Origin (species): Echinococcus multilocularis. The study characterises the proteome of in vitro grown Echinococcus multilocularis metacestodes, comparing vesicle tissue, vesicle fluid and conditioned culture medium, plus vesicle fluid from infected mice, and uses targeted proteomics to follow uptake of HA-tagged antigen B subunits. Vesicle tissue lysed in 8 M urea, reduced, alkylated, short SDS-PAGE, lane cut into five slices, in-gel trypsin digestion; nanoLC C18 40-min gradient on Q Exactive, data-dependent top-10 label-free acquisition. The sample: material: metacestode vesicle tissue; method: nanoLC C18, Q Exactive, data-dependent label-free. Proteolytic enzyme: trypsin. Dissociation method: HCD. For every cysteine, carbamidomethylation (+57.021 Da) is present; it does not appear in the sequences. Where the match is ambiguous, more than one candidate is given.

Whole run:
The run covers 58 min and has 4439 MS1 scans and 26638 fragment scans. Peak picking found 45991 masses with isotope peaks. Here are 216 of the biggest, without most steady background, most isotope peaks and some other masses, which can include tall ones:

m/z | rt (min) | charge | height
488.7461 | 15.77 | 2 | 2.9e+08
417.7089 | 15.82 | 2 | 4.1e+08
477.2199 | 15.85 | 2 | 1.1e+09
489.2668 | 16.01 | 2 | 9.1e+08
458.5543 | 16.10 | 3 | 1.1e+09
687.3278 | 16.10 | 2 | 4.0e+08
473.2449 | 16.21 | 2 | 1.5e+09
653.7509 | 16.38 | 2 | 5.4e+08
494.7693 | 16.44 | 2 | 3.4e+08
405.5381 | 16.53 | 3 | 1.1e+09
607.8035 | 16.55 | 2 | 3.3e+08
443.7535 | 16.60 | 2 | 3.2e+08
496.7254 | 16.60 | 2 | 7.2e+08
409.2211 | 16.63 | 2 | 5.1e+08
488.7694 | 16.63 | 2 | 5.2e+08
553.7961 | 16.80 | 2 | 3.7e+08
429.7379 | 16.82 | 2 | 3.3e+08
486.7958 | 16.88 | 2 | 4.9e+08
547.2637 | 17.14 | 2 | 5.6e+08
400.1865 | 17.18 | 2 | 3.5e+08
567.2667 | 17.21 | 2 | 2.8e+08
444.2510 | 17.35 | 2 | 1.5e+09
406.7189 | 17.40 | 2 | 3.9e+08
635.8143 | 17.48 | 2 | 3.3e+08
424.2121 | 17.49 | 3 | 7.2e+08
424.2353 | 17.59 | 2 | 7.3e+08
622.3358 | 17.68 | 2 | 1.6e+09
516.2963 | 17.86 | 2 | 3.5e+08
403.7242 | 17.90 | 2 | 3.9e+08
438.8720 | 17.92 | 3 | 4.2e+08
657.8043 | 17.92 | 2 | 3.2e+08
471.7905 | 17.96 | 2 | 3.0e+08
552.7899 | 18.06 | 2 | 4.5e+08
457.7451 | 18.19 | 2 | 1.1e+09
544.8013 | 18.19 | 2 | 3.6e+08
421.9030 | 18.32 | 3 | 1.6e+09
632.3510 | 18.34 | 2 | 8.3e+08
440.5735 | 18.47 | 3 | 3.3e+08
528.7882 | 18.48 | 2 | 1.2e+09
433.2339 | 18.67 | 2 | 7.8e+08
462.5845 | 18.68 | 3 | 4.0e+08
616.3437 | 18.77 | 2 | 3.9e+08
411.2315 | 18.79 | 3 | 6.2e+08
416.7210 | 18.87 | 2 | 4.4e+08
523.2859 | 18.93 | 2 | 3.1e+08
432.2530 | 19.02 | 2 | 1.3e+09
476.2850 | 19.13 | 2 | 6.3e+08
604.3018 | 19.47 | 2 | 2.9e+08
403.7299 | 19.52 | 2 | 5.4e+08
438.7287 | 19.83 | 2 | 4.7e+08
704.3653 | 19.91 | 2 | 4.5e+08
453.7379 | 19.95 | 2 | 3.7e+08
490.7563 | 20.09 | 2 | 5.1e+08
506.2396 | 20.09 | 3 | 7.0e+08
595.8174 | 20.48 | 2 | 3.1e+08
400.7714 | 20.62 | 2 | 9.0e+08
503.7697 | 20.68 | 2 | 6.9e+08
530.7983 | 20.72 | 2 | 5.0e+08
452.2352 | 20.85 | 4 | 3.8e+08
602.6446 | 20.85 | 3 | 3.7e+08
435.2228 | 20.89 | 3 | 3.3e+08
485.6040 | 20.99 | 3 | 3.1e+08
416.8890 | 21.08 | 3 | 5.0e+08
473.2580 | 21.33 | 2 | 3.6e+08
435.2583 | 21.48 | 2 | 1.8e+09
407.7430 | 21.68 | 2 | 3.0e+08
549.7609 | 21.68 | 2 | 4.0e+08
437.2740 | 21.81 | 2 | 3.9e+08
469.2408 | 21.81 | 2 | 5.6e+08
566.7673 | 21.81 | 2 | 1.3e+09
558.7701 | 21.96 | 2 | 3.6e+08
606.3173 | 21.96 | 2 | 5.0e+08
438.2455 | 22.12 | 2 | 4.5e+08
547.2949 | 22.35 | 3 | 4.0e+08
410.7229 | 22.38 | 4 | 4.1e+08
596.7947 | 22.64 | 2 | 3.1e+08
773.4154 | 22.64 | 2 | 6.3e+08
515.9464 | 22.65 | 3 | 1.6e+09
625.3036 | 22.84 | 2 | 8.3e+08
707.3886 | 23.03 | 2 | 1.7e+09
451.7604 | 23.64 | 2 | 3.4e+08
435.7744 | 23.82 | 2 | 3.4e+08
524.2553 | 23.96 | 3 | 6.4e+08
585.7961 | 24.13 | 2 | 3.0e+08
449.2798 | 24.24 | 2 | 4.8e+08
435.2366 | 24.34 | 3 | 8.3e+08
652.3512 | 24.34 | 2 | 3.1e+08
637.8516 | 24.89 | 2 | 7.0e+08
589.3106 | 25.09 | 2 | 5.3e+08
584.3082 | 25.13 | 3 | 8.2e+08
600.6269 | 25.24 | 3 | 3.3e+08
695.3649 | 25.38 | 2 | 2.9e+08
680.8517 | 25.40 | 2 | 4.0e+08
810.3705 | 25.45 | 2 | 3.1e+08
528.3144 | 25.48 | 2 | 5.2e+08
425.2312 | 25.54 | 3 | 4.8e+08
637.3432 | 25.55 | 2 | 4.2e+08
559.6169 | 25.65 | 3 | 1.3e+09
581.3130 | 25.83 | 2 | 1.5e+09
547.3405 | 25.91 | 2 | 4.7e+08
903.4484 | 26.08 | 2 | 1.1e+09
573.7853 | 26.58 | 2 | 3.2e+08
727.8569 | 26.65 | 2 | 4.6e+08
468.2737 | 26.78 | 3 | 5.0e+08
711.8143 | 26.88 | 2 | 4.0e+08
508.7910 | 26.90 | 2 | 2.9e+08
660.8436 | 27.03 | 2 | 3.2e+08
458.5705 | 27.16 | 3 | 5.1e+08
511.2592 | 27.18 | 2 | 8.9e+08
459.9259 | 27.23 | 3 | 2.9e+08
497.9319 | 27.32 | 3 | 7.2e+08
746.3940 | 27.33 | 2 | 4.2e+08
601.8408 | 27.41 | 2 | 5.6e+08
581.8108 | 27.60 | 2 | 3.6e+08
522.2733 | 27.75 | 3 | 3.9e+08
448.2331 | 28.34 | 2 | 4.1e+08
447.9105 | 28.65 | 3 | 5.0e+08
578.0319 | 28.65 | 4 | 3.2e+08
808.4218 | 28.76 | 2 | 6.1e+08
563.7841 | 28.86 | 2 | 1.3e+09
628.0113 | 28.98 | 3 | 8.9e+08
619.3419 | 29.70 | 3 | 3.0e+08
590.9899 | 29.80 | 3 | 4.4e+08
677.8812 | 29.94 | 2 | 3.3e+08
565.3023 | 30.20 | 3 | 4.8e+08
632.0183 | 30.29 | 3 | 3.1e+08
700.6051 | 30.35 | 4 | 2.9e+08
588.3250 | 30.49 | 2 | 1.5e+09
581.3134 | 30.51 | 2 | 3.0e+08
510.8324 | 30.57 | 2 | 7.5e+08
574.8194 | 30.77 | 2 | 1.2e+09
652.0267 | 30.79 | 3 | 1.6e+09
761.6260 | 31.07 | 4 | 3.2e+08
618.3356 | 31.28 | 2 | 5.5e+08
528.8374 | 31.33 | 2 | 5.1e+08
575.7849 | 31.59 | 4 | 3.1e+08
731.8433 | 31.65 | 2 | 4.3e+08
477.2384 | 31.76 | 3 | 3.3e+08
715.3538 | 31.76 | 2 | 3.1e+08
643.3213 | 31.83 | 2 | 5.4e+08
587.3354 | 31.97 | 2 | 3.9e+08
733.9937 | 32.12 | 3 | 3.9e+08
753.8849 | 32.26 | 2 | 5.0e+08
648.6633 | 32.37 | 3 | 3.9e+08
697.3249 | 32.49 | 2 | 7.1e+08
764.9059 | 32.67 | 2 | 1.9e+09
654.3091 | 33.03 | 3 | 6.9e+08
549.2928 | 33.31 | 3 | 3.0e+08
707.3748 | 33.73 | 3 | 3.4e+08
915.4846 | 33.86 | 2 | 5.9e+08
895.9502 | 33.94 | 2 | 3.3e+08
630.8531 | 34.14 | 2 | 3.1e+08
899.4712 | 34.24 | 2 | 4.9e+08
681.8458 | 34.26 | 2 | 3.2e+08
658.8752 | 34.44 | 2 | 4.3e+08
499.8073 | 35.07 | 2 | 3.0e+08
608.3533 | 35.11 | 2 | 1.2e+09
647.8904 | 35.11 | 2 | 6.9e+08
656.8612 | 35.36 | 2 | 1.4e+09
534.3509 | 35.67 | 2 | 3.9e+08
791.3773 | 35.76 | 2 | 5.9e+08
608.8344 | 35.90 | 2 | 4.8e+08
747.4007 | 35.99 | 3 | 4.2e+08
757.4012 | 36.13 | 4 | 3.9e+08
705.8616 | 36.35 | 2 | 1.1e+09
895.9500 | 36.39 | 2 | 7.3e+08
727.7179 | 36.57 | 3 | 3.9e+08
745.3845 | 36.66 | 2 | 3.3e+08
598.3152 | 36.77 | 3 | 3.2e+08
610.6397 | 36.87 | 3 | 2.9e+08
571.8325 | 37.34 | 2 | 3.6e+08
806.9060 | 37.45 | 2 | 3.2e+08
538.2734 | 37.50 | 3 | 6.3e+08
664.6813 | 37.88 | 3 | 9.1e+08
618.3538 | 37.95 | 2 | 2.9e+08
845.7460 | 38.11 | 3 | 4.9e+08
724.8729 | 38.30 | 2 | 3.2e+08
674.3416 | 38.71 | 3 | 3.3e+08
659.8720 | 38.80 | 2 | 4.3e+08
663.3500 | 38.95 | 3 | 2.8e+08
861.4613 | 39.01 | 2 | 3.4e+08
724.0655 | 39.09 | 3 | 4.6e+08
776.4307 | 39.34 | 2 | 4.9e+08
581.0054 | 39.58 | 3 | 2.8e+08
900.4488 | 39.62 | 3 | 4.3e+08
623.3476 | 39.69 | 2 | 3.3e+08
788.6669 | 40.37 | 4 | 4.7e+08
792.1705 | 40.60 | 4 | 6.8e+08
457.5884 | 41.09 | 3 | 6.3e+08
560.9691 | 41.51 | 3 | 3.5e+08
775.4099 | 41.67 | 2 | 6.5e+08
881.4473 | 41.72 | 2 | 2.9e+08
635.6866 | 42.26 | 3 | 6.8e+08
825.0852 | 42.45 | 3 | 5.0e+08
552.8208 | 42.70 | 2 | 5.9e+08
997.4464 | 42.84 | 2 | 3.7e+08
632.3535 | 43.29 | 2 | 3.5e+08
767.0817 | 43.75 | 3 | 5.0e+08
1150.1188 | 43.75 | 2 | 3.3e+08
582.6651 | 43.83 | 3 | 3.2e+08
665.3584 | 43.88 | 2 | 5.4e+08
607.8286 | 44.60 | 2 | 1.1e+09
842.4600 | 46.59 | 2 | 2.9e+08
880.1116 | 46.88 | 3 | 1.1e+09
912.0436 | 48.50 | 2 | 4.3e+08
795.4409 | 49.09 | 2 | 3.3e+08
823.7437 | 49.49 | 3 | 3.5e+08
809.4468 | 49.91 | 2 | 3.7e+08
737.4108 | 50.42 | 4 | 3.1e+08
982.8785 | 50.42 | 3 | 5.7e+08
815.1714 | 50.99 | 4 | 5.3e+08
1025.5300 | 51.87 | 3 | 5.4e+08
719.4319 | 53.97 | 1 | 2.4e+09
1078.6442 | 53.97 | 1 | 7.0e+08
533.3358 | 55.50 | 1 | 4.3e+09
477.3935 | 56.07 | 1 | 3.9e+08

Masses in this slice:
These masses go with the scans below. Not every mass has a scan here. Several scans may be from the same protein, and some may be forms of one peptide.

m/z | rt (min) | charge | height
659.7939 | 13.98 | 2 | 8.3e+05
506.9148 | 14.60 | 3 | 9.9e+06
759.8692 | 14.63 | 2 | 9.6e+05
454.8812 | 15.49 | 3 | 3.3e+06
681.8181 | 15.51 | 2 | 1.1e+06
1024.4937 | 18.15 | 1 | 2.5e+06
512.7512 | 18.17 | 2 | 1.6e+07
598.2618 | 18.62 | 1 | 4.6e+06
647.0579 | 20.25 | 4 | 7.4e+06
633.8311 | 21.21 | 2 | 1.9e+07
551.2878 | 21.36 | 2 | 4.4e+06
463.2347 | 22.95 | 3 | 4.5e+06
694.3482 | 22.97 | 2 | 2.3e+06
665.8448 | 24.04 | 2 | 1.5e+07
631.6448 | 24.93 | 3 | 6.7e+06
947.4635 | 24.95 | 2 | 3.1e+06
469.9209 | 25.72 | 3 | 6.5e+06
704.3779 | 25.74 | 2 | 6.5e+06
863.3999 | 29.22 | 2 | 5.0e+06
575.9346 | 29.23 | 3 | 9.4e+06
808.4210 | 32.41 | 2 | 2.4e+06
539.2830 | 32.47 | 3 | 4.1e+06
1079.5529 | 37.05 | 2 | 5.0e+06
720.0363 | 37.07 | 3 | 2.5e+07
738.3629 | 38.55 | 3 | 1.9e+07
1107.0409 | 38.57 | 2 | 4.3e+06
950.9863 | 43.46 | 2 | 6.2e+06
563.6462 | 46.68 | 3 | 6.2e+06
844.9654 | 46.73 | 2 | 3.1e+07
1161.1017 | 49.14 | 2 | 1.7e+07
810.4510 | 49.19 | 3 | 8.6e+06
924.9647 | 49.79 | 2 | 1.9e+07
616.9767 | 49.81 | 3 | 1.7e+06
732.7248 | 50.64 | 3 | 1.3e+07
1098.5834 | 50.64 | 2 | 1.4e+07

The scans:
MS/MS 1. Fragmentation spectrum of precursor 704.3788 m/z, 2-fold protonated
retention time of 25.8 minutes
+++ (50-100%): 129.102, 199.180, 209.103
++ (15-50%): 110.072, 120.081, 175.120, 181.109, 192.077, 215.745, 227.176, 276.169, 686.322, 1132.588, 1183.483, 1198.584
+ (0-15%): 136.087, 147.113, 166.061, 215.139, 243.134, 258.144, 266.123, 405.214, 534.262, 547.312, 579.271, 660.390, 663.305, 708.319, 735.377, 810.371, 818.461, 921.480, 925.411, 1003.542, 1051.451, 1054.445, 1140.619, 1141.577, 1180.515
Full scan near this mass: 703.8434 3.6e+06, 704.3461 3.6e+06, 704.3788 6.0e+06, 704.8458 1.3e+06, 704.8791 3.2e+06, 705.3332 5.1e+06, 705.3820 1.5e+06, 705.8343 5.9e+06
Annotation: 129.102 [y(1)-H2O+]; 276.169 [b(2)+]; 1132.588 [b(11)+]; 120.081 [imm(F)]; 405.214 [b(3)+]; 547.312 [y(5)+]; 1003.542 [y(10)+]; 258.144 [y(2)-H2O+]; 147.113 [y(1)+]; 818.461 [y(8)+]; 660.390 [y(6)+]
ID: FKEANSALSALEK (prob. 99%)
From: Enhancer of zeste 1 ENX 2 (EmuJ_000439300, A0A068Y238)
Apparently also in the isolation window: LLEEDFEQSSGR (2+, m/z 705.33): 175.120 [y(1)+]; 227.176 [b(2)+]; 534.262 [y(5)+]; 663.305 [y(6)+]; 810.371 [y(7)+]; 1054.445 [y(9)+]; 1183.483 [y(10)+]

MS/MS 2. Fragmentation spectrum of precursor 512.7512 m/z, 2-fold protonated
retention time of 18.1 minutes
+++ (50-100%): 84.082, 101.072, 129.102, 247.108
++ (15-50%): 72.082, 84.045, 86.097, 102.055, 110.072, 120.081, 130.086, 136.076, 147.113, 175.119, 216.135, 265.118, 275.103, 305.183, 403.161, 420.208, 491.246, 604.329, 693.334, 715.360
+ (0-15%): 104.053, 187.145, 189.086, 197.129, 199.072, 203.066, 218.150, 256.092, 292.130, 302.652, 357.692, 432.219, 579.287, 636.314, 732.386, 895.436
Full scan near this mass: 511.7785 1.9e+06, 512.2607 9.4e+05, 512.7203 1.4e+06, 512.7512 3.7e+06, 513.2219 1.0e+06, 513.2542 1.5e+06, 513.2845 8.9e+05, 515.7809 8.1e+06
Annotation: 84.082 [imm(K-NH3)]; 129.102 [y(1)-H2O+]; 101.072 [imm(Q)]; 147.113 [y(1)+]; 136.076 [imm(Y)]; 86.097 [imm(L/I)]; 491.246 [y(5)+]; 265.118 [a(2)+]; 84.045 [imm(E-H2O)]; 403.161 [b(3)-H2O+]; 604.329 [y(6)+]; 130.086 [y(1)-NH3+]; 305.183 [y(3)+]; 275.103 [b(2)-H2O+]; 102.055 [a(1)+]; 420.208 [y(4)+]; 715.360 [y(7)-NH3+]; 218.150 [y(2)+]; 292.130 [internal YQ]; 732.386 [y(7)+]; 357.692 [y(7)-H2O++]; 203.066 [internal DS]
ID: EYQLADSAK (prob. 99%)
From: Guanine nucleotide-binding protein subunit alpha (EmuJ_000305900, A0A068XV66)

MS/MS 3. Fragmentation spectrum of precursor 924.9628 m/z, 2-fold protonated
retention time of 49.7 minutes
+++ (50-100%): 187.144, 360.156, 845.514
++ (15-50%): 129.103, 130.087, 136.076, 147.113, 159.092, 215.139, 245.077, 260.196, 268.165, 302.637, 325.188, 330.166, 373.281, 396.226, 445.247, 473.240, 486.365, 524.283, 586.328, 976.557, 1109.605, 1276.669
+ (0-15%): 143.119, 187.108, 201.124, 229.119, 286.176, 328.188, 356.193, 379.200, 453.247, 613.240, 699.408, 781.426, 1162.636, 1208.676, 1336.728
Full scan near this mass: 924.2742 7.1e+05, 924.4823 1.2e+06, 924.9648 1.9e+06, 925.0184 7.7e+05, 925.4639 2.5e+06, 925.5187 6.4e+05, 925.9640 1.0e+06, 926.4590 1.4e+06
Annotation: 187.144 [a(2)+]; 845.514 [y(7)+]; 360.156 [internal PFD]; 473.240 [internal PFDI]; 147.113 [y(1)+]; 129.103 [y(1)-H2O+]; 215.139 [b(2)+]; 976.557 [y(8)+]; 586.328 [internal PFDIL]; 245.077 [internal DE]; 330.166 [b(3)+]; 373.281 [y(3)+]; 260.196 [y(2)+]; 159.092 [imm(W)]; 486.365 [y(4)+]; 130.087 [y(1)-NH3+]; 1276.669 [y(11)+]; 699.408 [internal PFDILL]; 1162.636 [y(9)+]; 229.119 [internal LD]; 201.124 [internal LD-CO]
ID: TLDENGGWMPFDILLK (prob. 99%)
From: Enhancer of zeste 1 ENX 2 (EmuJ_000439300, A0A068Y238)

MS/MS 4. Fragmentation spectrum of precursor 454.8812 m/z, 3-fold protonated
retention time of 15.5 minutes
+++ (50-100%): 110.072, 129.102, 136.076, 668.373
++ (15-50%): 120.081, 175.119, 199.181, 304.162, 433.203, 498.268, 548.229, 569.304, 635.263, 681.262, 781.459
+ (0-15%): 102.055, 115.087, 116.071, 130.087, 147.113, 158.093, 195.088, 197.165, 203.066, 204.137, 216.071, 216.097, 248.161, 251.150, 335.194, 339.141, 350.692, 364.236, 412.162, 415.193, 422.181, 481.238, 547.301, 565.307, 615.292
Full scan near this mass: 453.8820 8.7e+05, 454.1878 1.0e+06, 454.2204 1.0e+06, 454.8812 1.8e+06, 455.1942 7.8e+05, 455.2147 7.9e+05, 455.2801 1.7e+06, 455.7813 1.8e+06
Annotation: 136.076 [imm(Y)]; 110.072 [imm(H)]; 175.119 [y(1)+]; 635.263 [y(5)+]; 433.203 [y(3)+]; 304.162 [y(2)+]; 548.229 [y(4)+]; 199.181 [a(2)+]; 195.088 [internal HG]; 565.307 [b(6)+]; 102.055 [imm(E)]; 364.236 [b(3)+]; 547.301 [b(6)-H2O+]; 415.193 [y(3)-H2O+]; 158.093 [y(1)-NH3+]; 339.141 [internal HGSG]; 203.066 [internal SD]; 251.150 [internal IH]
ID: IIHGSGYSDEER (prob. 99%)
From: Guanine nucleotide-binding protein subunit alpha (EmuJ_000305900, A0A068XV66)

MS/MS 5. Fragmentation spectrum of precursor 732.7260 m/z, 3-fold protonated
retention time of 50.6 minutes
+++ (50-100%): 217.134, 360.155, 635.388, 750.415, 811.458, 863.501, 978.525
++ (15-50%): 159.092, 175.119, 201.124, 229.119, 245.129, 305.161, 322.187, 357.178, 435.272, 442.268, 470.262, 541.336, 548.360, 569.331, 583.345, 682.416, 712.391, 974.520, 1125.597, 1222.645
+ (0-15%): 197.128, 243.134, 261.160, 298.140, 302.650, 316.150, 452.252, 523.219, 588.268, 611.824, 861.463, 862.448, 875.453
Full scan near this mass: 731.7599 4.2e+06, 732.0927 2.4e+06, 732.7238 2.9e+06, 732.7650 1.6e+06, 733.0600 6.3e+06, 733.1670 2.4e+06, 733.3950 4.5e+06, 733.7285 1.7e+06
Annotation: 978.525 [y(8)+]; 635.388 [y(5)+]; 750.415 [y(6)+]; 360.155 [internal PFD]; 811.458 [b(8)+]; 863.501 [y(7)+]; 217.134 [internal PF-CO]; 1125.597 [y(9)+]; 175.119 [y(1)+]; 470.262 [internal PTTGI]; 1222.645 [y(10)+]; 569.331 [b(6)+]; 435.272 [y(3)+]; 201.124 [internal SI]; 974.520 [b(9)+]; 322.187 [y(2)+]; 245.129 [internal PF]; 682.416 [b(7)+]; 583.345 [internal PTTGII]; 548.360 [y(4)+]; 357.178 [internal PTTG]; 541.336 [a(6)+]; 229.119 [internal DL]; 305.161 [y(2)-NH3+]; 588.268 [internal PFDLD]; 611.824 [y(10)++]; 243.134 [internal IE]; 197.128 [b(2)+]; 862.448 [y(14)-NH3++]; 261.160 [internal IF]; 316.150 [internal LDS]; 298.140 [internal LDS-H2O]; 523.219 [internal YPFD]
ID: VPTTGIIEYPFDLDSIIFR (prob. 99%)
From: Guanine nucleotide-binding protein subunit alpha (EmuJ_000305900, A0A068XV66)

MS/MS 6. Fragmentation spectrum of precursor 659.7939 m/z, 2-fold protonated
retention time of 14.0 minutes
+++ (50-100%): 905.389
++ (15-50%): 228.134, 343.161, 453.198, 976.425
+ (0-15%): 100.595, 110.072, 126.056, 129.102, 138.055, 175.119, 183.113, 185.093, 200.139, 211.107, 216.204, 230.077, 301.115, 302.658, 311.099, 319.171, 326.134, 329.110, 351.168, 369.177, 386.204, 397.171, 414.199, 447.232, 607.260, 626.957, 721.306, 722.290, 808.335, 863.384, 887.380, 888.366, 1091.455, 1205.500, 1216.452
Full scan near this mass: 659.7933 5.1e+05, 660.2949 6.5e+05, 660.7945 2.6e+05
Annotation: 905.389 [y(8)+]; 343.161 [b(3)+]; 228.134 [b(2)+]; 976.425 [y(9)+]; 453.198 [y(8)++]; 808.335 [y(7)+]; 1091.455 [y(10)+]; 301.115 [internal NDA]; 230.077 [internal ND]; 326.134 [b(3)-NH3+]; 211.107 [b(2)-NH3+]; 607.260 [y(5)+]; 888.366 [y(8)-NH3+]; 721.306 [y(6)+]; 319.171 [y(3)+]; 175.119 [y(1)+]; 447.232 [y(4)+]; 887.380 [y(8)-H2O+]; 200.139 [a(2)+]; 386.204 [a(4)+]; 414.199 [b(4)+]; 185.093 [internal PS]; 397.171 [b(4)-NH3+]; 1205.500 [y(11)+]
ID: LNDAPSNCQGSR (prob. 99%)
From: BCL2 apoptosis inhibitordomain containing protein (EmuJ_000365100, A0A068Y362)

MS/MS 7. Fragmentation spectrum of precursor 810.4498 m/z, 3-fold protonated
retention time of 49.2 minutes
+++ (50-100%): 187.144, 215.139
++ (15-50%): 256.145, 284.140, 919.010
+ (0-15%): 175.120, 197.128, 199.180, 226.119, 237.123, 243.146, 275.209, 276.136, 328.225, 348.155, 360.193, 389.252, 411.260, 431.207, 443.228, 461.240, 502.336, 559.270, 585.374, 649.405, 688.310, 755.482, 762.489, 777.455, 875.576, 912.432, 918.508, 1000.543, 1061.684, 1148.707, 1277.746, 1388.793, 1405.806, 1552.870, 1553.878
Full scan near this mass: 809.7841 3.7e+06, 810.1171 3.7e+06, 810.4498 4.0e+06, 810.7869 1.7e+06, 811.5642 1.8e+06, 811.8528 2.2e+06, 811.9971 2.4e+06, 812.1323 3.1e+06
Annotation: 187.144 [a(2)+]; 215.139 [b(2)+]; 284.140 [internal PW]; 919.010 [y(15)++ iso1]; 256.145 [internal PW-CO]; 918.508 [y(15)++]; 649.405 [y(5)+]; 502.336 [y(4)+]; 762.489 [y(6)+]; 1553.878 [y(13)+ iso1]; 431.207 [internal PWF]; 1148.707 [y(10)+]; 1277.746 [y(11)+]; 389.252 [y(3)+]; 1552.870 [y(13)+]; 411.260 [b(4)-H2O+]; 875.576 [y(7)+]; 197.128 [b(2)-H2O+]; 1405.806 [y(12)+]; 559.270 [internal PWFQ]; 328.225 [b(3)+]; 243.146 [internal NK]; 688.310 [internal PWFQE]; 275.209 [y(2)+]; 1061.684 [y(9)+]; 276.136 [internal FQ]; 1388.793 [y(12)-NH3+]
ID: TIITYPWFQESSVILFLNKK isolated at M+2 (prob. 99%)
From: Guanine nucleotide-binding protein subunit alpha (EmuJ_000305900, A0A068XV66)

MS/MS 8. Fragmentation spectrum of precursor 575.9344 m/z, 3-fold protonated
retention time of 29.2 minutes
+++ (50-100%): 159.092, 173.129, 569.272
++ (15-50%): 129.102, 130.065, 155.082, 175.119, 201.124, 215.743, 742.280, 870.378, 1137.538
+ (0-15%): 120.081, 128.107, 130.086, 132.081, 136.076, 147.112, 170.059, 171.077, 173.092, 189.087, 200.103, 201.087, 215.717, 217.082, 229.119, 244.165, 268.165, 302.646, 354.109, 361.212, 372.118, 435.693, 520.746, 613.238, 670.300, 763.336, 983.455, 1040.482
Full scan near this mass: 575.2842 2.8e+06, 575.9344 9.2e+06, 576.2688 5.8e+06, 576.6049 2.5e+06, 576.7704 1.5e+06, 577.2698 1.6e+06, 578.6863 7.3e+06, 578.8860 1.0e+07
Annotation: 173.129 [a(2)+]; 569.272 [y(9)++]; 159.092 [imm(W)]; 175.119 [y(1)+]; 742.280 [y(5)+]; 870.378 [y(6)+]; 155.082 [internal PG]; 201.124 [b(2)+]; 1137.538 [y(9)+]; 136.076 [imm(Y)]; 613.238 [y(4)+]; 1040.482 [y(8)+]; 268.165 [internal PGI]; 520.746 [y(8)++]; 670.300 [y(11)++]; 435.693 [y(6)++]; 763.336 [y(12)++]; 983.455 [y(7)+]
ID: SLWSDPGIKECYDR (prob. 99%)
From: Guanine nucleotide-binding protein subunit alpha (EmuJ_000305900, A0A068XV66)

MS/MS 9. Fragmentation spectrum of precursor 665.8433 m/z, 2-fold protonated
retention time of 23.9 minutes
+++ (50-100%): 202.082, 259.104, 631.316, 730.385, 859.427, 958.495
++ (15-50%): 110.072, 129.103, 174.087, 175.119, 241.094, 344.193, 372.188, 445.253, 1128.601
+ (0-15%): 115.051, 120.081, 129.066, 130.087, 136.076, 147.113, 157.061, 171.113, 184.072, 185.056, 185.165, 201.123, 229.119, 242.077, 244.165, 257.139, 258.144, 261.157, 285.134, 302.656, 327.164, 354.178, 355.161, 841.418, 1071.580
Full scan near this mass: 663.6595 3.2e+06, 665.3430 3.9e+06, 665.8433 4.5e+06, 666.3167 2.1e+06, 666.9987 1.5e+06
Annotation: 202.082 [b(2)+]; 859.427 [y(8)+]; 259.104 [b(3)+]; 958.495 [y(9)+]; 631.316 [y(6)+]; 730.385 [y(7)+]; 372.188 [b(4)+]; 175.119 [y(1)+]; 445.253 [y(4)+]; 174.087 [a(2)+]; 1128.601 [y(11)+]; 344.193 [a(4)+]; 241.094 [b(3)-H2O+]; 184.072 [b(2)-H2O+]; 258.144 [internal SGL]; 841.418 [y(8)-H2O+]; 355.161 [b(4)-NH3+]; 185.056 [b(2)-NH3+]; 1071.580 [y(10)+]; 229.119 [internal VE]; 242.077 [b(3)-NH3+]; 201.123 [internal VE-CO]; 171.113 [internal GL]; 354.178 [b(4)-H2O+]
ID: NSGLVEVGENGVR isolated at M+1 (prob. 99%)
From: Enhancer of zeste 1 ENX 2 (EmuJ_000439300, A0A068Y238)

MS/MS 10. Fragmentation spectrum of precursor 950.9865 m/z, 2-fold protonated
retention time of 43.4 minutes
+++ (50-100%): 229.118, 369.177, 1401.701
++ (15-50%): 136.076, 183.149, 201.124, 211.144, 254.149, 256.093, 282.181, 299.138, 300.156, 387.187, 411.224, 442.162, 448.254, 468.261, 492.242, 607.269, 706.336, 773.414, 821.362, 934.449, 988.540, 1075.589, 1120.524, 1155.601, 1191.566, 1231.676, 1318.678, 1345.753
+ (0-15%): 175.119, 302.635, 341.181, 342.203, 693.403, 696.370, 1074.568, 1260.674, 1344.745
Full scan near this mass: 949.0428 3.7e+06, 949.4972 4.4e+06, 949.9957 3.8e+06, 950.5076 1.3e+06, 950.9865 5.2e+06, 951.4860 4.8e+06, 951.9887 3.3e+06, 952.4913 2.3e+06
Annotation: 369.177 [b(4)-H2O+]; 1401.701 [y(13)+]; 229.118 [b(2)+]; 1191.566 [y(11)+]; 387.187 [b(4)+]; 821.362 [y(8)+]; 282.181 [internal PIA]; 1120.524 [y(10)+]; 183.149 [internal IP-CO]; 934.449 [y(9)+]; 300.156 [b(3)+]; 211.144 [internal IP]; 492.242 [y(5)+]; 607.269 [y(6)+]; 706.336 [y(7)+]; 201.124 [a(2)+]; 468.261 [internal PIAW]; 696.370 [internal PIAWID]
ID: LDASIPIAWIDVDSSGNK (prob. 99%)
From: Enhancer of zeste 1 ENX 2 (EmuJ_000439300, A0A068Y238)

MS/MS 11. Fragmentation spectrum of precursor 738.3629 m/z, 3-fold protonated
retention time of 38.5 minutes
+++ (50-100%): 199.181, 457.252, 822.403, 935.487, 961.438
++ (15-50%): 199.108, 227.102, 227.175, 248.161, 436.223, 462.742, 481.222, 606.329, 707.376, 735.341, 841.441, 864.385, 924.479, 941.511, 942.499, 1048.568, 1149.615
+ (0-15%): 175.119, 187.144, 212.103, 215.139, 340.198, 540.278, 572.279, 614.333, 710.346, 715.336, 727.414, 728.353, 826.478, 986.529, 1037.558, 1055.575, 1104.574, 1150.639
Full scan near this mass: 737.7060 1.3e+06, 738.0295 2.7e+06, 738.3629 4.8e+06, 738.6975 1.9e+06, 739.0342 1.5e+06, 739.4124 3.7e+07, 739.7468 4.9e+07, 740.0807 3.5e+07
Annotation: 199.181 [a(2)+]; 457.252 [y(4)+]; 961.438 [y(8)+]; 227.175 [b(2)+]; 735.341 [y(6)+]; 941.511 [b(8)+]; 227.102 [internal PE]; 864.385 [y(7)+]; 199.108 [internal PE-CO]; 481.222 [y(8)++]; 572.279 [y(5)+]; 1104.574 [b(9)+]; 175.119 [y(1)+]; 727.414 [b(6)+]; 614.333 [b(5)+]; 826.478 [b(7)+]
ID: ILYSHLVDYFPEYDGPQR isolated at M+1 (prob. 99%)
From: Guanine nucleotide-binding protein subunit alpha (EmuJ_000305900, A0A068XV66)

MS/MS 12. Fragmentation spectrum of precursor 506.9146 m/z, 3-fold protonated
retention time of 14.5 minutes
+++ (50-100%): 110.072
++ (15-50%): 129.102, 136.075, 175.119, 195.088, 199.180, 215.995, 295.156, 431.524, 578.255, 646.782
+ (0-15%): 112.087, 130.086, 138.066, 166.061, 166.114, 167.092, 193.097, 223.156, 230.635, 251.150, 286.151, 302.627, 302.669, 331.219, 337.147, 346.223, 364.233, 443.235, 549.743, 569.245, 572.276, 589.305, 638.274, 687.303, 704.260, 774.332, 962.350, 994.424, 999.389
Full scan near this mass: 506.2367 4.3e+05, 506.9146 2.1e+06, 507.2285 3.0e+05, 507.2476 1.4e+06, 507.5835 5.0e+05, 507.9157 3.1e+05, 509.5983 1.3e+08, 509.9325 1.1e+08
Against scan 4, this peptide measures about 156.10 Da heavier. Shared peaks include that scan's b(3)+ and y(1)+. Shifted by that mass: that scan's y(3)+ to 589.305 (y(4)+ here).
Annotation: 110.072 [imm(H)]; 578.255 [y(10)++]; 175.119 [y(1)+]; 199.180 [a(2)+]; 646.782 [y(11)++]; 431.524 [y(11)+++]; 136.075 [imm(Y)]; 195.088 [internal HG]; 295.156 [y(4)++]; 166.114 [y(2)++]; 549.743 [y(9)++]; 364.233 [b(3)+]; 251.150 [internal IH]; 774.332 [y(6)-NH3+]; 230.635 [y(3)++]; 331.219 [y(2)+]; 569.245 [y(10)-H2O++]; 112.087 [imm(R-NH3)]; 346.223 [b(3)-H2O+]; 572.276 [y(4)-NH3+]; 687.303 [y(5)-NH3+]; 286.151 [y(4)-H2O++]; 167.092 [internal HG-CO]; 994.424 [y(8)-NH3+]; 589.305 [y(4)+]; 443.235 [y(3)-NH3+]; 638.274 [y(11)-NH3++]; 223.156 [internal IH-CO]
ID: IIHGSGYSDEERR (prob. 99%)
From: Guanine nucleotide-binding protein subunit alpha (EmuJ_000305900, A0A068XV66)

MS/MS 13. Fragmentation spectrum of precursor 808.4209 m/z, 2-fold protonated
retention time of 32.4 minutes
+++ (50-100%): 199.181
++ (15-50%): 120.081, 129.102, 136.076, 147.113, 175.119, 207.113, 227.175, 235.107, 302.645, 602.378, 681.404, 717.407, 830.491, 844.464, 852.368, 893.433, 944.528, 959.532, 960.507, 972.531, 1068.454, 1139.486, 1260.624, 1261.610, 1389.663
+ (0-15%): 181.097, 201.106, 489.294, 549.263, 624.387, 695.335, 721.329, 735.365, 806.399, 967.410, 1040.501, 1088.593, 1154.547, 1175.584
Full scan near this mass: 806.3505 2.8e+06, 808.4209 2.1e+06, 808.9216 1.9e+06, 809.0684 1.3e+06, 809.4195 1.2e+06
Annotation: 199.181 [a(2)+]; 129.102 [y(1)-H2O+]; 227.175 [b(2)+]; 1389.663 [y(11)+]; 602.378 [y(4)+]; 1260.624 [y(10)+]; 717.407 [y(5)+]; 830.491 [y(6)+]; 147.113 [y(1)+]; 959.532 [y(7)+]; 489.294 [y(3)+]; 735.365 [b(12)++]; 695.335 [y(11)++]
ID: LIEGDEEIDIWRK (prob. 99%)
From: Enhancer of zeste 1 ENX 2 (EmuJ_000439300, A0A068Y238)

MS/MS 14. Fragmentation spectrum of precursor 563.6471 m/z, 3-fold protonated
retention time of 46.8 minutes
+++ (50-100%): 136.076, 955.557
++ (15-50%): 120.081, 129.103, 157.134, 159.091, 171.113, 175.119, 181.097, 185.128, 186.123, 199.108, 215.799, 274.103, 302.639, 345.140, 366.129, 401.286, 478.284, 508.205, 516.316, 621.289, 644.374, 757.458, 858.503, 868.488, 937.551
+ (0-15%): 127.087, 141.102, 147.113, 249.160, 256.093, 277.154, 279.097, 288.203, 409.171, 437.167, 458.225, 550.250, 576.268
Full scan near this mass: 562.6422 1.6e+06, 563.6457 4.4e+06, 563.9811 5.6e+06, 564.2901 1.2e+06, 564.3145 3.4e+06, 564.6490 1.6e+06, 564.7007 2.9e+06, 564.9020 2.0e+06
Annotation: 955.557 [y(8)+]; 136.076 [imm(Y)]; 937.551 [y(8)-H2O+]; 644.374 [y(5)+]; 757.458 [y(6)+]; 185.128 [b(2)+]; 175.119 [y(1)+]; 858.503 [y(7)+]; 157.134 [a(2)+]; 401.286 [y(3)+]; 516.316 [y(4)+]; 171.113 [internal PT-CO]; 366.129 [internal SDY]; 621.289 [b(6)+]; 274.103 [internal ASD]; 181.097 [internal PT-H2O]; 199.108 [internal PT]; 478.284 [y(8)++]; 345.140 [internal AASD]; 288.203 [y(2)+]; 458.225 [b(5)+]; 277.154 [internal YL]; 249.160 [internal YL-CO]; 279.097 [internal DY]; 256.093 [internal ASD-H2O]; 437.167 [internal ASDY]
ID: IAASDYLPTLQDILR (prob. 99%)
From: Guanine nucleotide-binding protein subunit alpha (EmuJ_000305900, A0A068XV66)

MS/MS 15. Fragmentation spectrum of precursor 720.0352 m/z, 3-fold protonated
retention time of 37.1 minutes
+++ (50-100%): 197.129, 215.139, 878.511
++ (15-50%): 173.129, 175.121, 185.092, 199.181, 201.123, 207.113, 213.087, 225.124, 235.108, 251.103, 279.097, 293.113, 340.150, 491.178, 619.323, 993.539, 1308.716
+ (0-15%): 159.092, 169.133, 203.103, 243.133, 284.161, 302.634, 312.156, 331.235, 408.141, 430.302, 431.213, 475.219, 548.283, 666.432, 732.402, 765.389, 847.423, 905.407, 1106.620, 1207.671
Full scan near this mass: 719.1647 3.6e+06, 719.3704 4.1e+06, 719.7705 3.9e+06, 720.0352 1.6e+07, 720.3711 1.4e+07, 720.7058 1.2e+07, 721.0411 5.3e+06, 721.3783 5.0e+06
Annotation: 215.139 [a(2)+]; 878.511 [y(8)+]; 340.150 [b(3)-H2O+]; 225.124 [b(2)-H2O+]; 993.539 [y(9)+]; 619.323 [internal PDHVVA]; 1308.716 [y(12)+]; 666.432 [y(6)+]; 548.283 [internal PDHVV]; 1106.620 [y(10)+]; 430.302 [y(4)+]; 331.235 [y(3)+]; 243.133 [b(2)+]; 408.141 [internal DYE]; 1207.671 [y(11)+]; 431.213 [internal ETVT]
ID: EIDYETVTTLDPDHVVAIK (prob. 99%)
From: Guanine nucleotide-binding protein subunit alpha (EmuJ_000305900, A0A068XV66)

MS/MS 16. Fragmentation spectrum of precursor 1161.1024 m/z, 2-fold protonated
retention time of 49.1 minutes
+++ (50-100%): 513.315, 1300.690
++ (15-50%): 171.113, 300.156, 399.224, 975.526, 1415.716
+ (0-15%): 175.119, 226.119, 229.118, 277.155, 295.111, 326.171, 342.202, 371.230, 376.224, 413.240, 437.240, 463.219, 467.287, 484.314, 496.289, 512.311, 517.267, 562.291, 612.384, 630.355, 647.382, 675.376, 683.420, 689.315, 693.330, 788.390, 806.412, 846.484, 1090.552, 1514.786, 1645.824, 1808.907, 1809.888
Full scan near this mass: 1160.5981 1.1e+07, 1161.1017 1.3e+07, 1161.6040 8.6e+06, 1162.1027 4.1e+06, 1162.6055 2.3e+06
Annotation: no assignments
ID: unknown

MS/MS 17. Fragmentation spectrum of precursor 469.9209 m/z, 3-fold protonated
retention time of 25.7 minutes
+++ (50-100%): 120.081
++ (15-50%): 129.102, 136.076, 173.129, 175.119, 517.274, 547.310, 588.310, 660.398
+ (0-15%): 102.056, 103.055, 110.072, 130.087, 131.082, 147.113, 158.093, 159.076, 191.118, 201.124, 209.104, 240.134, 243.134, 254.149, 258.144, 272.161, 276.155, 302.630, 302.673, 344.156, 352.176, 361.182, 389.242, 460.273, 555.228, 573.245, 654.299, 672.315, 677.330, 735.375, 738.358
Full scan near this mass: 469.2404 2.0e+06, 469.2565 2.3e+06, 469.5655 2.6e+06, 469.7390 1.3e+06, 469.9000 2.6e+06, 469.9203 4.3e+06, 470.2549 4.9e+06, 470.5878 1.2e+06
Same neutral mass as scan 1, in a different charge state and at about the same time. Shared peaks include that scan's y(1)+, y(5)+ and y(6)+.
Annotation: 120.081 [imm(F)]; 129.102 [y(1)-H2O+]; 547.310 [y(5)+]; 173.129 [internal LS-CO]; 660.398 [y(6)+]; 147.113 [y(1)+]; 258.144 [y(2)-H2O+]; 272.161 [internal SAL]; 276.155 [y(2)+]; 130.087 [y(1)-NH3+]; 254.149 [internal SAL-H2O]; 460.273 [y(4)+]; 159.076 [internal SA]; 201.124 [internal LS]; 389.242 [y(3)+]; 344.156 [internal ANSA]; 243.134 [internal LE]; 131.082 [internal SA-CO]; 102.056 [imm(E)]; 677.330 [b(6)+]
ID: FKEANSALSALEK (prob. 99%)
From: Enhancer of zeste 1 ENX 2 (EmuJ_000439300, A0A068Y238)

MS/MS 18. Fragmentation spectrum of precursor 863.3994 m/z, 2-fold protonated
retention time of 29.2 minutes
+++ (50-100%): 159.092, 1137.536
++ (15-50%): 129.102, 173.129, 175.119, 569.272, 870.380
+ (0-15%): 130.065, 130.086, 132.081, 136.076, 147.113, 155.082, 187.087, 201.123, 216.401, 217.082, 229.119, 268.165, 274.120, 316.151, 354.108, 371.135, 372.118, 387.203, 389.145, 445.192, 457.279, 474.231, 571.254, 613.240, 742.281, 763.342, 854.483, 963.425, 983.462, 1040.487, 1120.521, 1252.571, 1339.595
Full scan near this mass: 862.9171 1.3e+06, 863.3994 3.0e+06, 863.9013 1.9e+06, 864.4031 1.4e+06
The same neutral mass as scan 8, at another charge and at about the same time. The peaks in common include that scan's y(4)+, y(5)+, y(6)+, y(7)+, y(8)+, y(9)+, y(9)++ and y(12)++.
Annotation: 159.092 [imm(W)]; 1137.536 [y(9)+]; 569.272 [y(9)++]; 173.129 [a(2)+]; 175.119 [y(1)+]; 870.380 [y(6)+]; 742.281 [y(5)+]; 389.145 [internal WSD]; 201.123 [b(2)+]; 1339.595 [y(11)+]; 613.240 [y(4)+]; 371.135 [internal WSD-H2O]; 155.082 [internal PG]; 1040.487 [y(8)+]; 387.203 [b(3)+]; 763.342 [y(12)++]; 1252.571 [y(10)+]; 268.165 [internal PGI]; 983.462 [y(7)+]; 136.076 [imm(Y)]; 274.120 [internal WS]; 474.231 [b(4)+]; 571.254 [b(5)-H2O+]
ID: SLWSDPGIKECYDR (prob. 99%)
From: Guanine nucleotide-binding protein subunit alpha (EmuJ_000305900, A0A068XV66)

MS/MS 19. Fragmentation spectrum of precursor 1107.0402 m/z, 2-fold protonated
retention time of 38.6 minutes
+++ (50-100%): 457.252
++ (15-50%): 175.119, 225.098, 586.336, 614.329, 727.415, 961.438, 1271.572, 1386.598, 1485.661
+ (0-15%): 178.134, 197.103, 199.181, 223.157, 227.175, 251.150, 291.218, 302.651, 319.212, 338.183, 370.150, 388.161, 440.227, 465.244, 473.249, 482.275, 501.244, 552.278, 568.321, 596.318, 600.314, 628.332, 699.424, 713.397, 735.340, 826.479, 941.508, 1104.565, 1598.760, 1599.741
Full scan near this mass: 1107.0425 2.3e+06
Annotation: 457.252 [y(4)+]; 961.438 [y(8)+]; 1485.661 [y(12)+]; 614.329 [b(5)+]; 1386.598 [y(11)+]; 1271.572 [y(10)+]; 586.336 [a(5)+]; 727.415 [b(6)+]; 175.119 [y(1)+]; 225.098 [internal SH]; 199.181 [a(2)+]; 227.175 [b(2)+]; 1598.760 [y(13)+]; 251.150 [internal HL]; 338.183 [internal SHL]; 388.161 [internal YSH]; 501.244 [internal LYSH]; 596.318 [b(5)-H2O+]; 941.508 [b(8)+]; 735.340 [y(6)+]; 826.479 [b(7)+]; 223.157 [internal HL-CO]; 440.227 [y(4)-NH3+]; 465.244 [internal HLVD]; 1104.565 [b(9)+]; 197.103 [internal SH-CO]; 370.150 [internal YSH-H2O]
ID: ILYSHLVDYFPEYDGPQR isolated at M+1 (prob. 99%)
From: Guanine nucleotide-binding protein subunit alpha (EmuJ_000305900, A0A068XV66)

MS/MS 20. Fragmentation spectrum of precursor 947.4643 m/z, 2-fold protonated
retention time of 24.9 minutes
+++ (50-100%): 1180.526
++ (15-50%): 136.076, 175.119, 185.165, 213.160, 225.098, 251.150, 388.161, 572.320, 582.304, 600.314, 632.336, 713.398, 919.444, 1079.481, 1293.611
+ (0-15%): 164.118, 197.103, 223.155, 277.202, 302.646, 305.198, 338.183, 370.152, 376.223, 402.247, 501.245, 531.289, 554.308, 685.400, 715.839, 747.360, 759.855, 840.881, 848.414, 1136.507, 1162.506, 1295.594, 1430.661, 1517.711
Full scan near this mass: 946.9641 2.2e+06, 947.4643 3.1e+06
Annotation: 1180.526 [y(10)+]; 1293.611 [y(11)+]; 632.336 [y(5)+]; 1079.481 [y(9)+]; 185.165 [a(2)+]; 213.160 [b(2)+]; 225.098 [internal SH]; 572.320 [a(5)+]; 600.314 [b(5)+]; 388.161 [internal YSH]; 713.398 [b(6)+]; 175.119 [y(1)+]; 582.304 [b(5)-H2O+]; 251.150 [internal HI]; 919.444 [y(8)+]; 136.076 [imm(Y)]; 223.155 [internal HI-CO]; 715.839 [y(12)++]; 848.414 [y(7)+]; 402.247 [y(3)+]; 501.245 [internal IYSH]; 1430.661 [y(12)+]; 370.152 [internal YSH-H2O]; 338.183 [internal SHI]; 1517.711 [y(13)+]; 685.400 [a(6)+]; 1162.506 [y(10)-H2O+]; 747.360 [y(6)+]; 197.103 [internal SH-CO]; 376.223 [b(3)+]; 840.881 [y(14)++]; 531.289 [y(4)+]
ID: VIYSHITCATDTENIR isolated at M+1 (prob. 99%)
From: Guanine nucleotide-binding protein subunit alpha (EmuJ_000305900, A0A068XV66)

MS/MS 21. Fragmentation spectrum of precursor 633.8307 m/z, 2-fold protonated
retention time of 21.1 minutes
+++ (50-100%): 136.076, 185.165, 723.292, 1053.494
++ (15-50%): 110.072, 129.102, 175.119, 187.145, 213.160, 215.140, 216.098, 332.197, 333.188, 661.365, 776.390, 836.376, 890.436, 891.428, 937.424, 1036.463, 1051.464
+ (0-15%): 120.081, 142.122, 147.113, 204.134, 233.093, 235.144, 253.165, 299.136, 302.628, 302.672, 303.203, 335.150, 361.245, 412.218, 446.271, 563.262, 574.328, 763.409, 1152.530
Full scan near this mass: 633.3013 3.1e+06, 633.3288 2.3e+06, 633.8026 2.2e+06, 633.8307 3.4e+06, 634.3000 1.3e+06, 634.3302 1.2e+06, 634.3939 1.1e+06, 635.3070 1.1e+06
Annotation: 185.165 [a(2)+]; 1053.494 [y(9)+]; 136.076 [imm(Y)]; 890.436 [y(8)+]; 213.160 [b(2)+]; 661.365 [y(6)+]; 776.390 [y(7)+]; 175.119 [y(1)+]; 333.188 [y(3)+]; 216.098 [internal SQ]; 1036.463 [y(9)-NH3+]; 574.328 [y(5)+]; 446.271 [y(4)+]
ID: IVYNDSQISAR isolated at M+1 (prob. 99%)
From: Enhancer of zeste 1 ENX 2 (EmuJ_000439300, A0A068Y238)

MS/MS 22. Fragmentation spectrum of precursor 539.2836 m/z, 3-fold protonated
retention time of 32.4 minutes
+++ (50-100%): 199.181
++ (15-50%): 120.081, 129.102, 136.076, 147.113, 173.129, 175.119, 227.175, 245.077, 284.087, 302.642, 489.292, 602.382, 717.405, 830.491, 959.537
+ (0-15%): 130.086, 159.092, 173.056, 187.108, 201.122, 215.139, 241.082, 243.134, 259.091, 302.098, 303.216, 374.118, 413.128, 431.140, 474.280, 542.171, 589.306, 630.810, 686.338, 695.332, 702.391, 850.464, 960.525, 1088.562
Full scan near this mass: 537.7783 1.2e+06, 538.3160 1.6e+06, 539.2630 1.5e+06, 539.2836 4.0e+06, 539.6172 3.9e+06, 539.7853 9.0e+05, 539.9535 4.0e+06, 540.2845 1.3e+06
The same neutral mass as scan 13, in a different charge state and at about the same time. Recurring here: scan 13's b(2)+, y(1)+, y(3)+, y(4)+, y(5)+, y(6)+, y(7)+ and y(11)++.
Annotation: 199.181 [a(2)+]; 717.405 [y(5)+]; 129.102 [y(1)-H2O+]; 602.382 [y(4)+]; 830.491 [y(6)+]; 489.292 [y(3)+]; 284.087 [internal EGD-H2O]; 227.175 [b(2)+]; 147.113 [y(1)+]; 245.077 [internal DE]; 959.537 [y(7)+]; 215.139 [internal IE-CO]; 303.216 [y(2)+]; 259.091 [internal EE]; 130.086 [y(1)-NH3+]; 302.098 [internal EGD]; 630.810 [y(10)++]; 159.092 [imm(W)]; 243.134 [internal IE]; 374.118 [internal DEE]; 686.338 [y(11)-H2O++]; 241.082 [internal EE-H2O]; 173.056 [internal GD]; 1088.562 [y(8)+]; 431.140 [internal EGDE]; 695.332 [y(11)++]
ID: LIEGDEEIDIWRK (prob. 99%)
From: Enhancer of zeste 1 ENX 2 (EmuJ_000439300, A0A068Y238)

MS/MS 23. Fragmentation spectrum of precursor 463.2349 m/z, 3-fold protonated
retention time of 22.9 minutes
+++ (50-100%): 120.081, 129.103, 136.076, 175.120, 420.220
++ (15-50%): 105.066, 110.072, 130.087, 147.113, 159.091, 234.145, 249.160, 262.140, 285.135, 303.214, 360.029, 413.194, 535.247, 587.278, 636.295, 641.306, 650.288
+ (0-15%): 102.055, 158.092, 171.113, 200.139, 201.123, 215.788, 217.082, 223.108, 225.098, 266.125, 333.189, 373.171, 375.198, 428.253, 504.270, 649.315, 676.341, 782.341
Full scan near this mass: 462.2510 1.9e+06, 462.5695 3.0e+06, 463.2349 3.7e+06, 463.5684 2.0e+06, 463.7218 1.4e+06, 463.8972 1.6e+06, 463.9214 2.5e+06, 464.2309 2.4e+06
Annotation: 129.103 [y(1)-H2O+]; 136.076 [imm(Y)]; 130.087 [y(1)-NH3+]; 147.113 [y(1)+]; 159.091 [imm(W)]; 262.140 [y(2)+]; 373.171 [y(3)-H2O+]; 102.055 [imm(E)]; 649.315 [y(5)-H2O+]; 504.270 [y(4)+]; 782.341 [y(6)+]; 158.092 [b(2)++]
ID: KWYKDYLEDK (prob. 99%)
From: Enhancer of zeste 1 ENX 2 (EmuJ_000439300, A0A068Y238)

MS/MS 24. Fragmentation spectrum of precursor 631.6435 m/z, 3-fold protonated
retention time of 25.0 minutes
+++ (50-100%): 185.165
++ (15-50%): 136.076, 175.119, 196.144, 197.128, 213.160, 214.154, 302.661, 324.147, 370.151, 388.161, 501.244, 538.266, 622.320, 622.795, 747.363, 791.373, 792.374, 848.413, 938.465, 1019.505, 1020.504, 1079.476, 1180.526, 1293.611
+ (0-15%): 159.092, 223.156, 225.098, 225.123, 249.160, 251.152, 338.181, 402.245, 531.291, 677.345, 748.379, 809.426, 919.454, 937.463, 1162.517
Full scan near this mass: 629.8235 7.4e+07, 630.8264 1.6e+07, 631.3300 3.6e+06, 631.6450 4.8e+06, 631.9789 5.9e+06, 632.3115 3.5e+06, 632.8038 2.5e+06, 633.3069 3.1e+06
Annotation: 185.165 [a(2)+]; 1180.526 [y(10)+]; 388.161 [internal YSH]; 175.119 [y(1)+]; 747.363 [y(6)+]; 848.413 [y(7)+]; 136.076 [imm(Y)]; 213.160 [b(2)+]; 370.151 [internal YSH-H2O]; 501.244 [internal IYSH]; 1293.611 [y(11)+]; 1079.476 [y(9)+]; 338.181 [internal SHI]; 225.098 [internal SH]; 223.156 [internal HI-CO]; 919.454 [y(8)+]; 251.152 [internal HI]; 1162.517 [y(10)-H2O+]; 531.291 [y(4)+]; 402.245 [y(3)+]
ID: VIYSHITCATDTENIR (prob. 99%)
From: Guanine nucleotide-binding protein subunit alpha (EmuJ_000305900, A0A068XV66)

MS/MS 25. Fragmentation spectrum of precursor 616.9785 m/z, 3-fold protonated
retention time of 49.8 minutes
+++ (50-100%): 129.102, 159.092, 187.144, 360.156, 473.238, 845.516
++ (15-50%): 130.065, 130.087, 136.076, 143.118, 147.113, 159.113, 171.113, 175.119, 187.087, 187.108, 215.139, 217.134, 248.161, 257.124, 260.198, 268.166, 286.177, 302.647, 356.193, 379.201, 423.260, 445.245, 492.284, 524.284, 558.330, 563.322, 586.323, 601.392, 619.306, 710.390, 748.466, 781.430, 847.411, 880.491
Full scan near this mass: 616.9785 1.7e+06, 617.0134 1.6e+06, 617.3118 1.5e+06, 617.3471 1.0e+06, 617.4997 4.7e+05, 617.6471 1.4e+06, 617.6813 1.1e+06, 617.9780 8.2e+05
Same neutral mass as scan 3, at another charge and at about the same time. Shared peaks include that scan's b(2)+, y(1)+, y(2)+ and y(7)+.
Annotation: 845.516 [y(7)+]; 360.156 [internal PFD]; 159.092 [imm(W)]; 187.144 [y(3)++]; 129.102 [y(1)-H2O+]; 473.238 [internal PFDI]; 423.260 [y(7)++]; 147.113 [y(1)+]; 586.323 [internal PFDIL]; 215.139 [b(2)+]; 748.466 [y(6)+]; 130.087 [y(1)-NH3+]; 601.392 [y(5)+]; 260.198 [y(2)+]
ID: TLDENGGWMPFDILLK (prob. 90%)
From: Enhancer of zeste 1 ENX 2 (EmuJ_000439300, A0A068Y238)

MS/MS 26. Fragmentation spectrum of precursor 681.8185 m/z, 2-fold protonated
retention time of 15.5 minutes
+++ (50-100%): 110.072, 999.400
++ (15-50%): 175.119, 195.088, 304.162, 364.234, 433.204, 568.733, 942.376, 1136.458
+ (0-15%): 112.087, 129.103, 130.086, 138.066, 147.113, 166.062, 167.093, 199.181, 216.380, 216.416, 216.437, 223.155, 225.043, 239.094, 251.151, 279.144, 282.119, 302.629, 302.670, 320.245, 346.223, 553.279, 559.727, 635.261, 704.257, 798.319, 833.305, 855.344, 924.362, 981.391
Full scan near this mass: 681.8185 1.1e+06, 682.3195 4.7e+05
Same neutral mass as scan 4, at another charge and at about the same time. The peaks in common include scan 4's b(3)+, y(1)+, y(2)+, y(3)+ and y(5)+.
Annotation: 110.072 [imm(H)]; 999.400 [y(9)+]; 568.733 [y(10)++]; 195.088 [internal HG]; 364.234 [b(3)+]; 942.376 [y(8)+]; 1136.458 [y(10)+]; 175.119 [y(1)+]; 433.204 [y(3)+]; 304.162 [y(2)+]; 199.181 [a(2)+]; 855.344 [y(7)+]; 251.151 [internal IH]; 559.727 [y(10)-H2O++]; 346.223 [b(3)-H2O+]; 981.391 [y(9)-H2O+]; 223.155 [internal IH-CO]; 282.119 [internal HGS]; 635.261 [y(5)+]; 112.087 [imm(R-NH3)]; 924.362 [y(8)-H2O+]; 798.319 [y(6)+]; 167.093 [internal HG-CO]
ID: IIHGSGYSDEER (prob. 99%)
From: Guanine nucleotide-binding protein subunit alpha (EmuJ_000305900, A0A068XV66)

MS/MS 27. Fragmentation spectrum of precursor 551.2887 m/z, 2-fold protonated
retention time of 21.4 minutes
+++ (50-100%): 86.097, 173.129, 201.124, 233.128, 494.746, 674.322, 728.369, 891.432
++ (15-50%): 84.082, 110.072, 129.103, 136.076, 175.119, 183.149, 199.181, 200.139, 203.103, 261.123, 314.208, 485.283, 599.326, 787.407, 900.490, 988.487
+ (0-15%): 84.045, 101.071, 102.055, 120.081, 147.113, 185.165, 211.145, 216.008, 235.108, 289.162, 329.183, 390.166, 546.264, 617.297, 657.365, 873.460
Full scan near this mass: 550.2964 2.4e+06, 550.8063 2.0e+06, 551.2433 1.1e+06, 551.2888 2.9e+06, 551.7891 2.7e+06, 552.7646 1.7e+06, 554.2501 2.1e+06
Annotation: 86.097 [imm(L/I)]; 728.369 [y(6)+]; 233.128 [internal PY-CO]; 891.432 [y(7)+]; 494.746 [y(8)++]; 485.283 [y(4)+]; 599.326 [y(5)+]; 175.119 [y(1)+]; 261.123 [internal PY]; 136.076 [imm(Y)]; 183.149 [a(2)+]; 988.487 [y(8)+]; 289.162 [y(2)+]; 390.166 [internal PYE]; 211.145 [b(2)+]; 84.045 [imm(E-H2O)]; 617.297 [b(5)+]; 102.055 [imm(E)]
ID: IPYENPVNR (prob. 99%)
From: Guanine nucleotide-binding protein subunit alpha (EmuJ_000305900, A0A068XV66)
Apparently also in the isolation window: TVLIGAAGENR (2+, m/z 550.81): 201.124 [b(2)+]; 314.208 [b(3)+]; 546.264 [y(5)+]; 674.322 [y(7)+]; 787.407 [y(8)+]; 900.490 [y(9)+]

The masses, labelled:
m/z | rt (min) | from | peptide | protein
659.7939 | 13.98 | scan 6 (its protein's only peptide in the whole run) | LNDAPSNCQGSR | BCL2 apoptosis inhibitordomain containing protein (A0A068Y362) (rests on one peptide)
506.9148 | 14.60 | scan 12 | IIHGSGYSDEERR | Guanine nucleotide-binding protein subunit alpha (A0A068XV66)
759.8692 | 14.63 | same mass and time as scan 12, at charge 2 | IIHGSGYSDEERR | Guanine nucleotide-binding protein subunit alpha (A0A068XV66)
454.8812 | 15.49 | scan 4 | IIHGSGYSDEER | Guanine nucleotide-binding protein subunit alpha (A0A068XV66)
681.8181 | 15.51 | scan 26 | IIHGSGYSDEER | Guanine nucleotide-binding protein subunit alpha (A0A068XV66)
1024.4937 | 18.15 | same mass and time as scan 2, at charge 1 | EYQLADSAK | Guanine nucleotide-binding protein subunit alpha (A0A068XV66)
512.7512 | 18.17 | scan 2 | EYQLADSAK | Guanine nucleotide-binding protein subunit alpha (A0A068XV66)
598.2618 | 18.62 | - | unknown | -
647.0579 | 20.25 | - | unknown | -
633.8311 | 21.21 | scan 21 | IVYNDSQISAR isolated at M+1 | Enhancer of zeste 1 ENX 2 (A0A068Y238)
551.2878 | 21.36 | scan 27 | IPYENPVNR | Guanine nucleotide-binding protein subunit alpha (A0A068XV66)
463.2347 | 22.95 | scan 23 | KWYKDYLEDK | Enhancer of zeste 1 ENX 2 (A0A068Y238)
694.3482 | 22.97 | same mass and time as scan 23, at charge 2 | KWYKDYLEDK | Enhancer of zeste 1 ENX 2 (A0A068Y238)
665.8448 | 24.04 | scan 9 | NSGLVEVGENGVR isolated at M+1 | Enhancer of zeste 1 ENX 2 (A0A068Y238)
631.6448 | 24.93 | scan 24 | VIYSHITCATDTENIR | Guanine nucleotide-binding protein subunit alpha (A0A068XV66)
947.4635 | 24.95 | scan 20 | VIYSHITCATDTENIR isolated at M+1 | Guanine nucleotide-binding protein subunit alpha (A0A068XV66)
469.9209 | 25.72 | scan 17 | FKEANSALSALEK | Enhancer of zeste 1 ENX 2 (A0A068Y238)
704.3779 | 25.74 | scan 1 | FKEANSALSALEK | Enhancer of zeste 1 ENX 2 (A0A068Y238)
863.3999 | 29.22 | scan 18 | SLWSDPGIKECYDR | Guanine nucleotide-binding protein subunit alpha (A0A068XV66)
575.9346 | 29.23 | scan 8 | SLWSDPGIKECYDR | Guanine nucleotide-binding protein subunit alpha (A0A068XV66)
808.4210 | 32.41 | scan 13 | LIEGDEEIDIWRK | Enhancer of zeste 1 ENX 2 (A0A068Y238)
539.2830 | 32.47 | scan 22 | LIEGDEEIDIWRK | Enhancer of zeste 1 ENX 2 (A0A068Y238)
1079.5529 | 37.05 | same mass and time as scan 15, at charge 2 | EIDYETVTTLDPDHVVAIK | Guanine nucleotide-binding protein subunit alpha (A0A068XV66)
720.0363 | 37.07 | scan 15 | EIDYETVTTLDPDHVVAIK | Guanine nucleotide-binding protein subunit alpha (A0A068XV66)
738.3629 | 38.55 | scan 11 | ILYSHLVDYFPEYDGPQR isolated at M+1 | Guanine nucleotide-binding protein subunit alpha (A0A068XV66)
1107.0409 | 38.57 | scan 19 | ILYSHLVDYFPEYDGPQR isolated at M+1 | Guanine nucleotide-binding protein subunit alpha (A0A068XV66)
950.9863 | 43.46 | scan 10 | LDASIPIAWIDVDSSGNK | Enhancer of zeste 1 ENX 2 (A0A068Y238)
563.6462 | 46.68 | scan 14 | IAASDYLPTLQDILR | Guanine nucleotide-binding protein subunit alpha (A0A068XV66)
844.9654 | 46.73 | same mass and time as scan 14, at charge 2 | IAASDYLPTLQDILR | Guanine nucleotide-binding protein subunit alpha (A0A068XV66)
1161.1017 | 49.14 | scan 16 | unknown | -
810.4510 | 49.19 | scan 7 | TIITYPWFQESSVILFLNKK isolated at M+2 | Guanine nucleotide-binding protein subunit alpha (A0A068XV66)
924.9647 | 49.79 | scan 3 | TLDENGGWMPFDILLK | Enhancer of zeste 1 ENX 2 (A0A068Y238)
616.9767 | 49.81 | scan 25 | TLDENGGWMPFDILLK | Enhancer of zeste 1 ENX 2 (A0A068Y238)
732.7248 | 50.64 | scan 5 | VPTTGIIEYPFDLDSIIFR | Guanine nucleotide-binding protein subunit alpha (A0A068XV66)
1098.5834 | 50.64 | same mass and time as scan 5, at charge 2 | VPTTGIIEYPFDLDSIIFR | Guanine nucleotide-binding protein subunit alpha (A0A068XV66)

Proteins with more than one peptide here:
- Scans 1, 3, 9, 10, 13, 17, 21, 22, 23 and 25: 7 peptides of Enhancer of zeste 1 ENX 2 (EmuJ_000439300, A0A068Y238). These scans cover residues 32-47, 67-79, 174-183, 286-303, 308-320 and 330-353 of its 381 residues.
- Scans 2, 4, 5, 7, 8, 11, 12, 14, 15, 18, 19, 20, 24, 26 and 27: 11 peptides of Guanine nucleotide-binding protein subunit alpha (EmuJ_000305900, A0A068XV66). These scans cover residues 55-67, 93-101, 109-141, 144-152, 161-175, 178-196, 251-270, 277-294 and 317-332 of its 430 residues.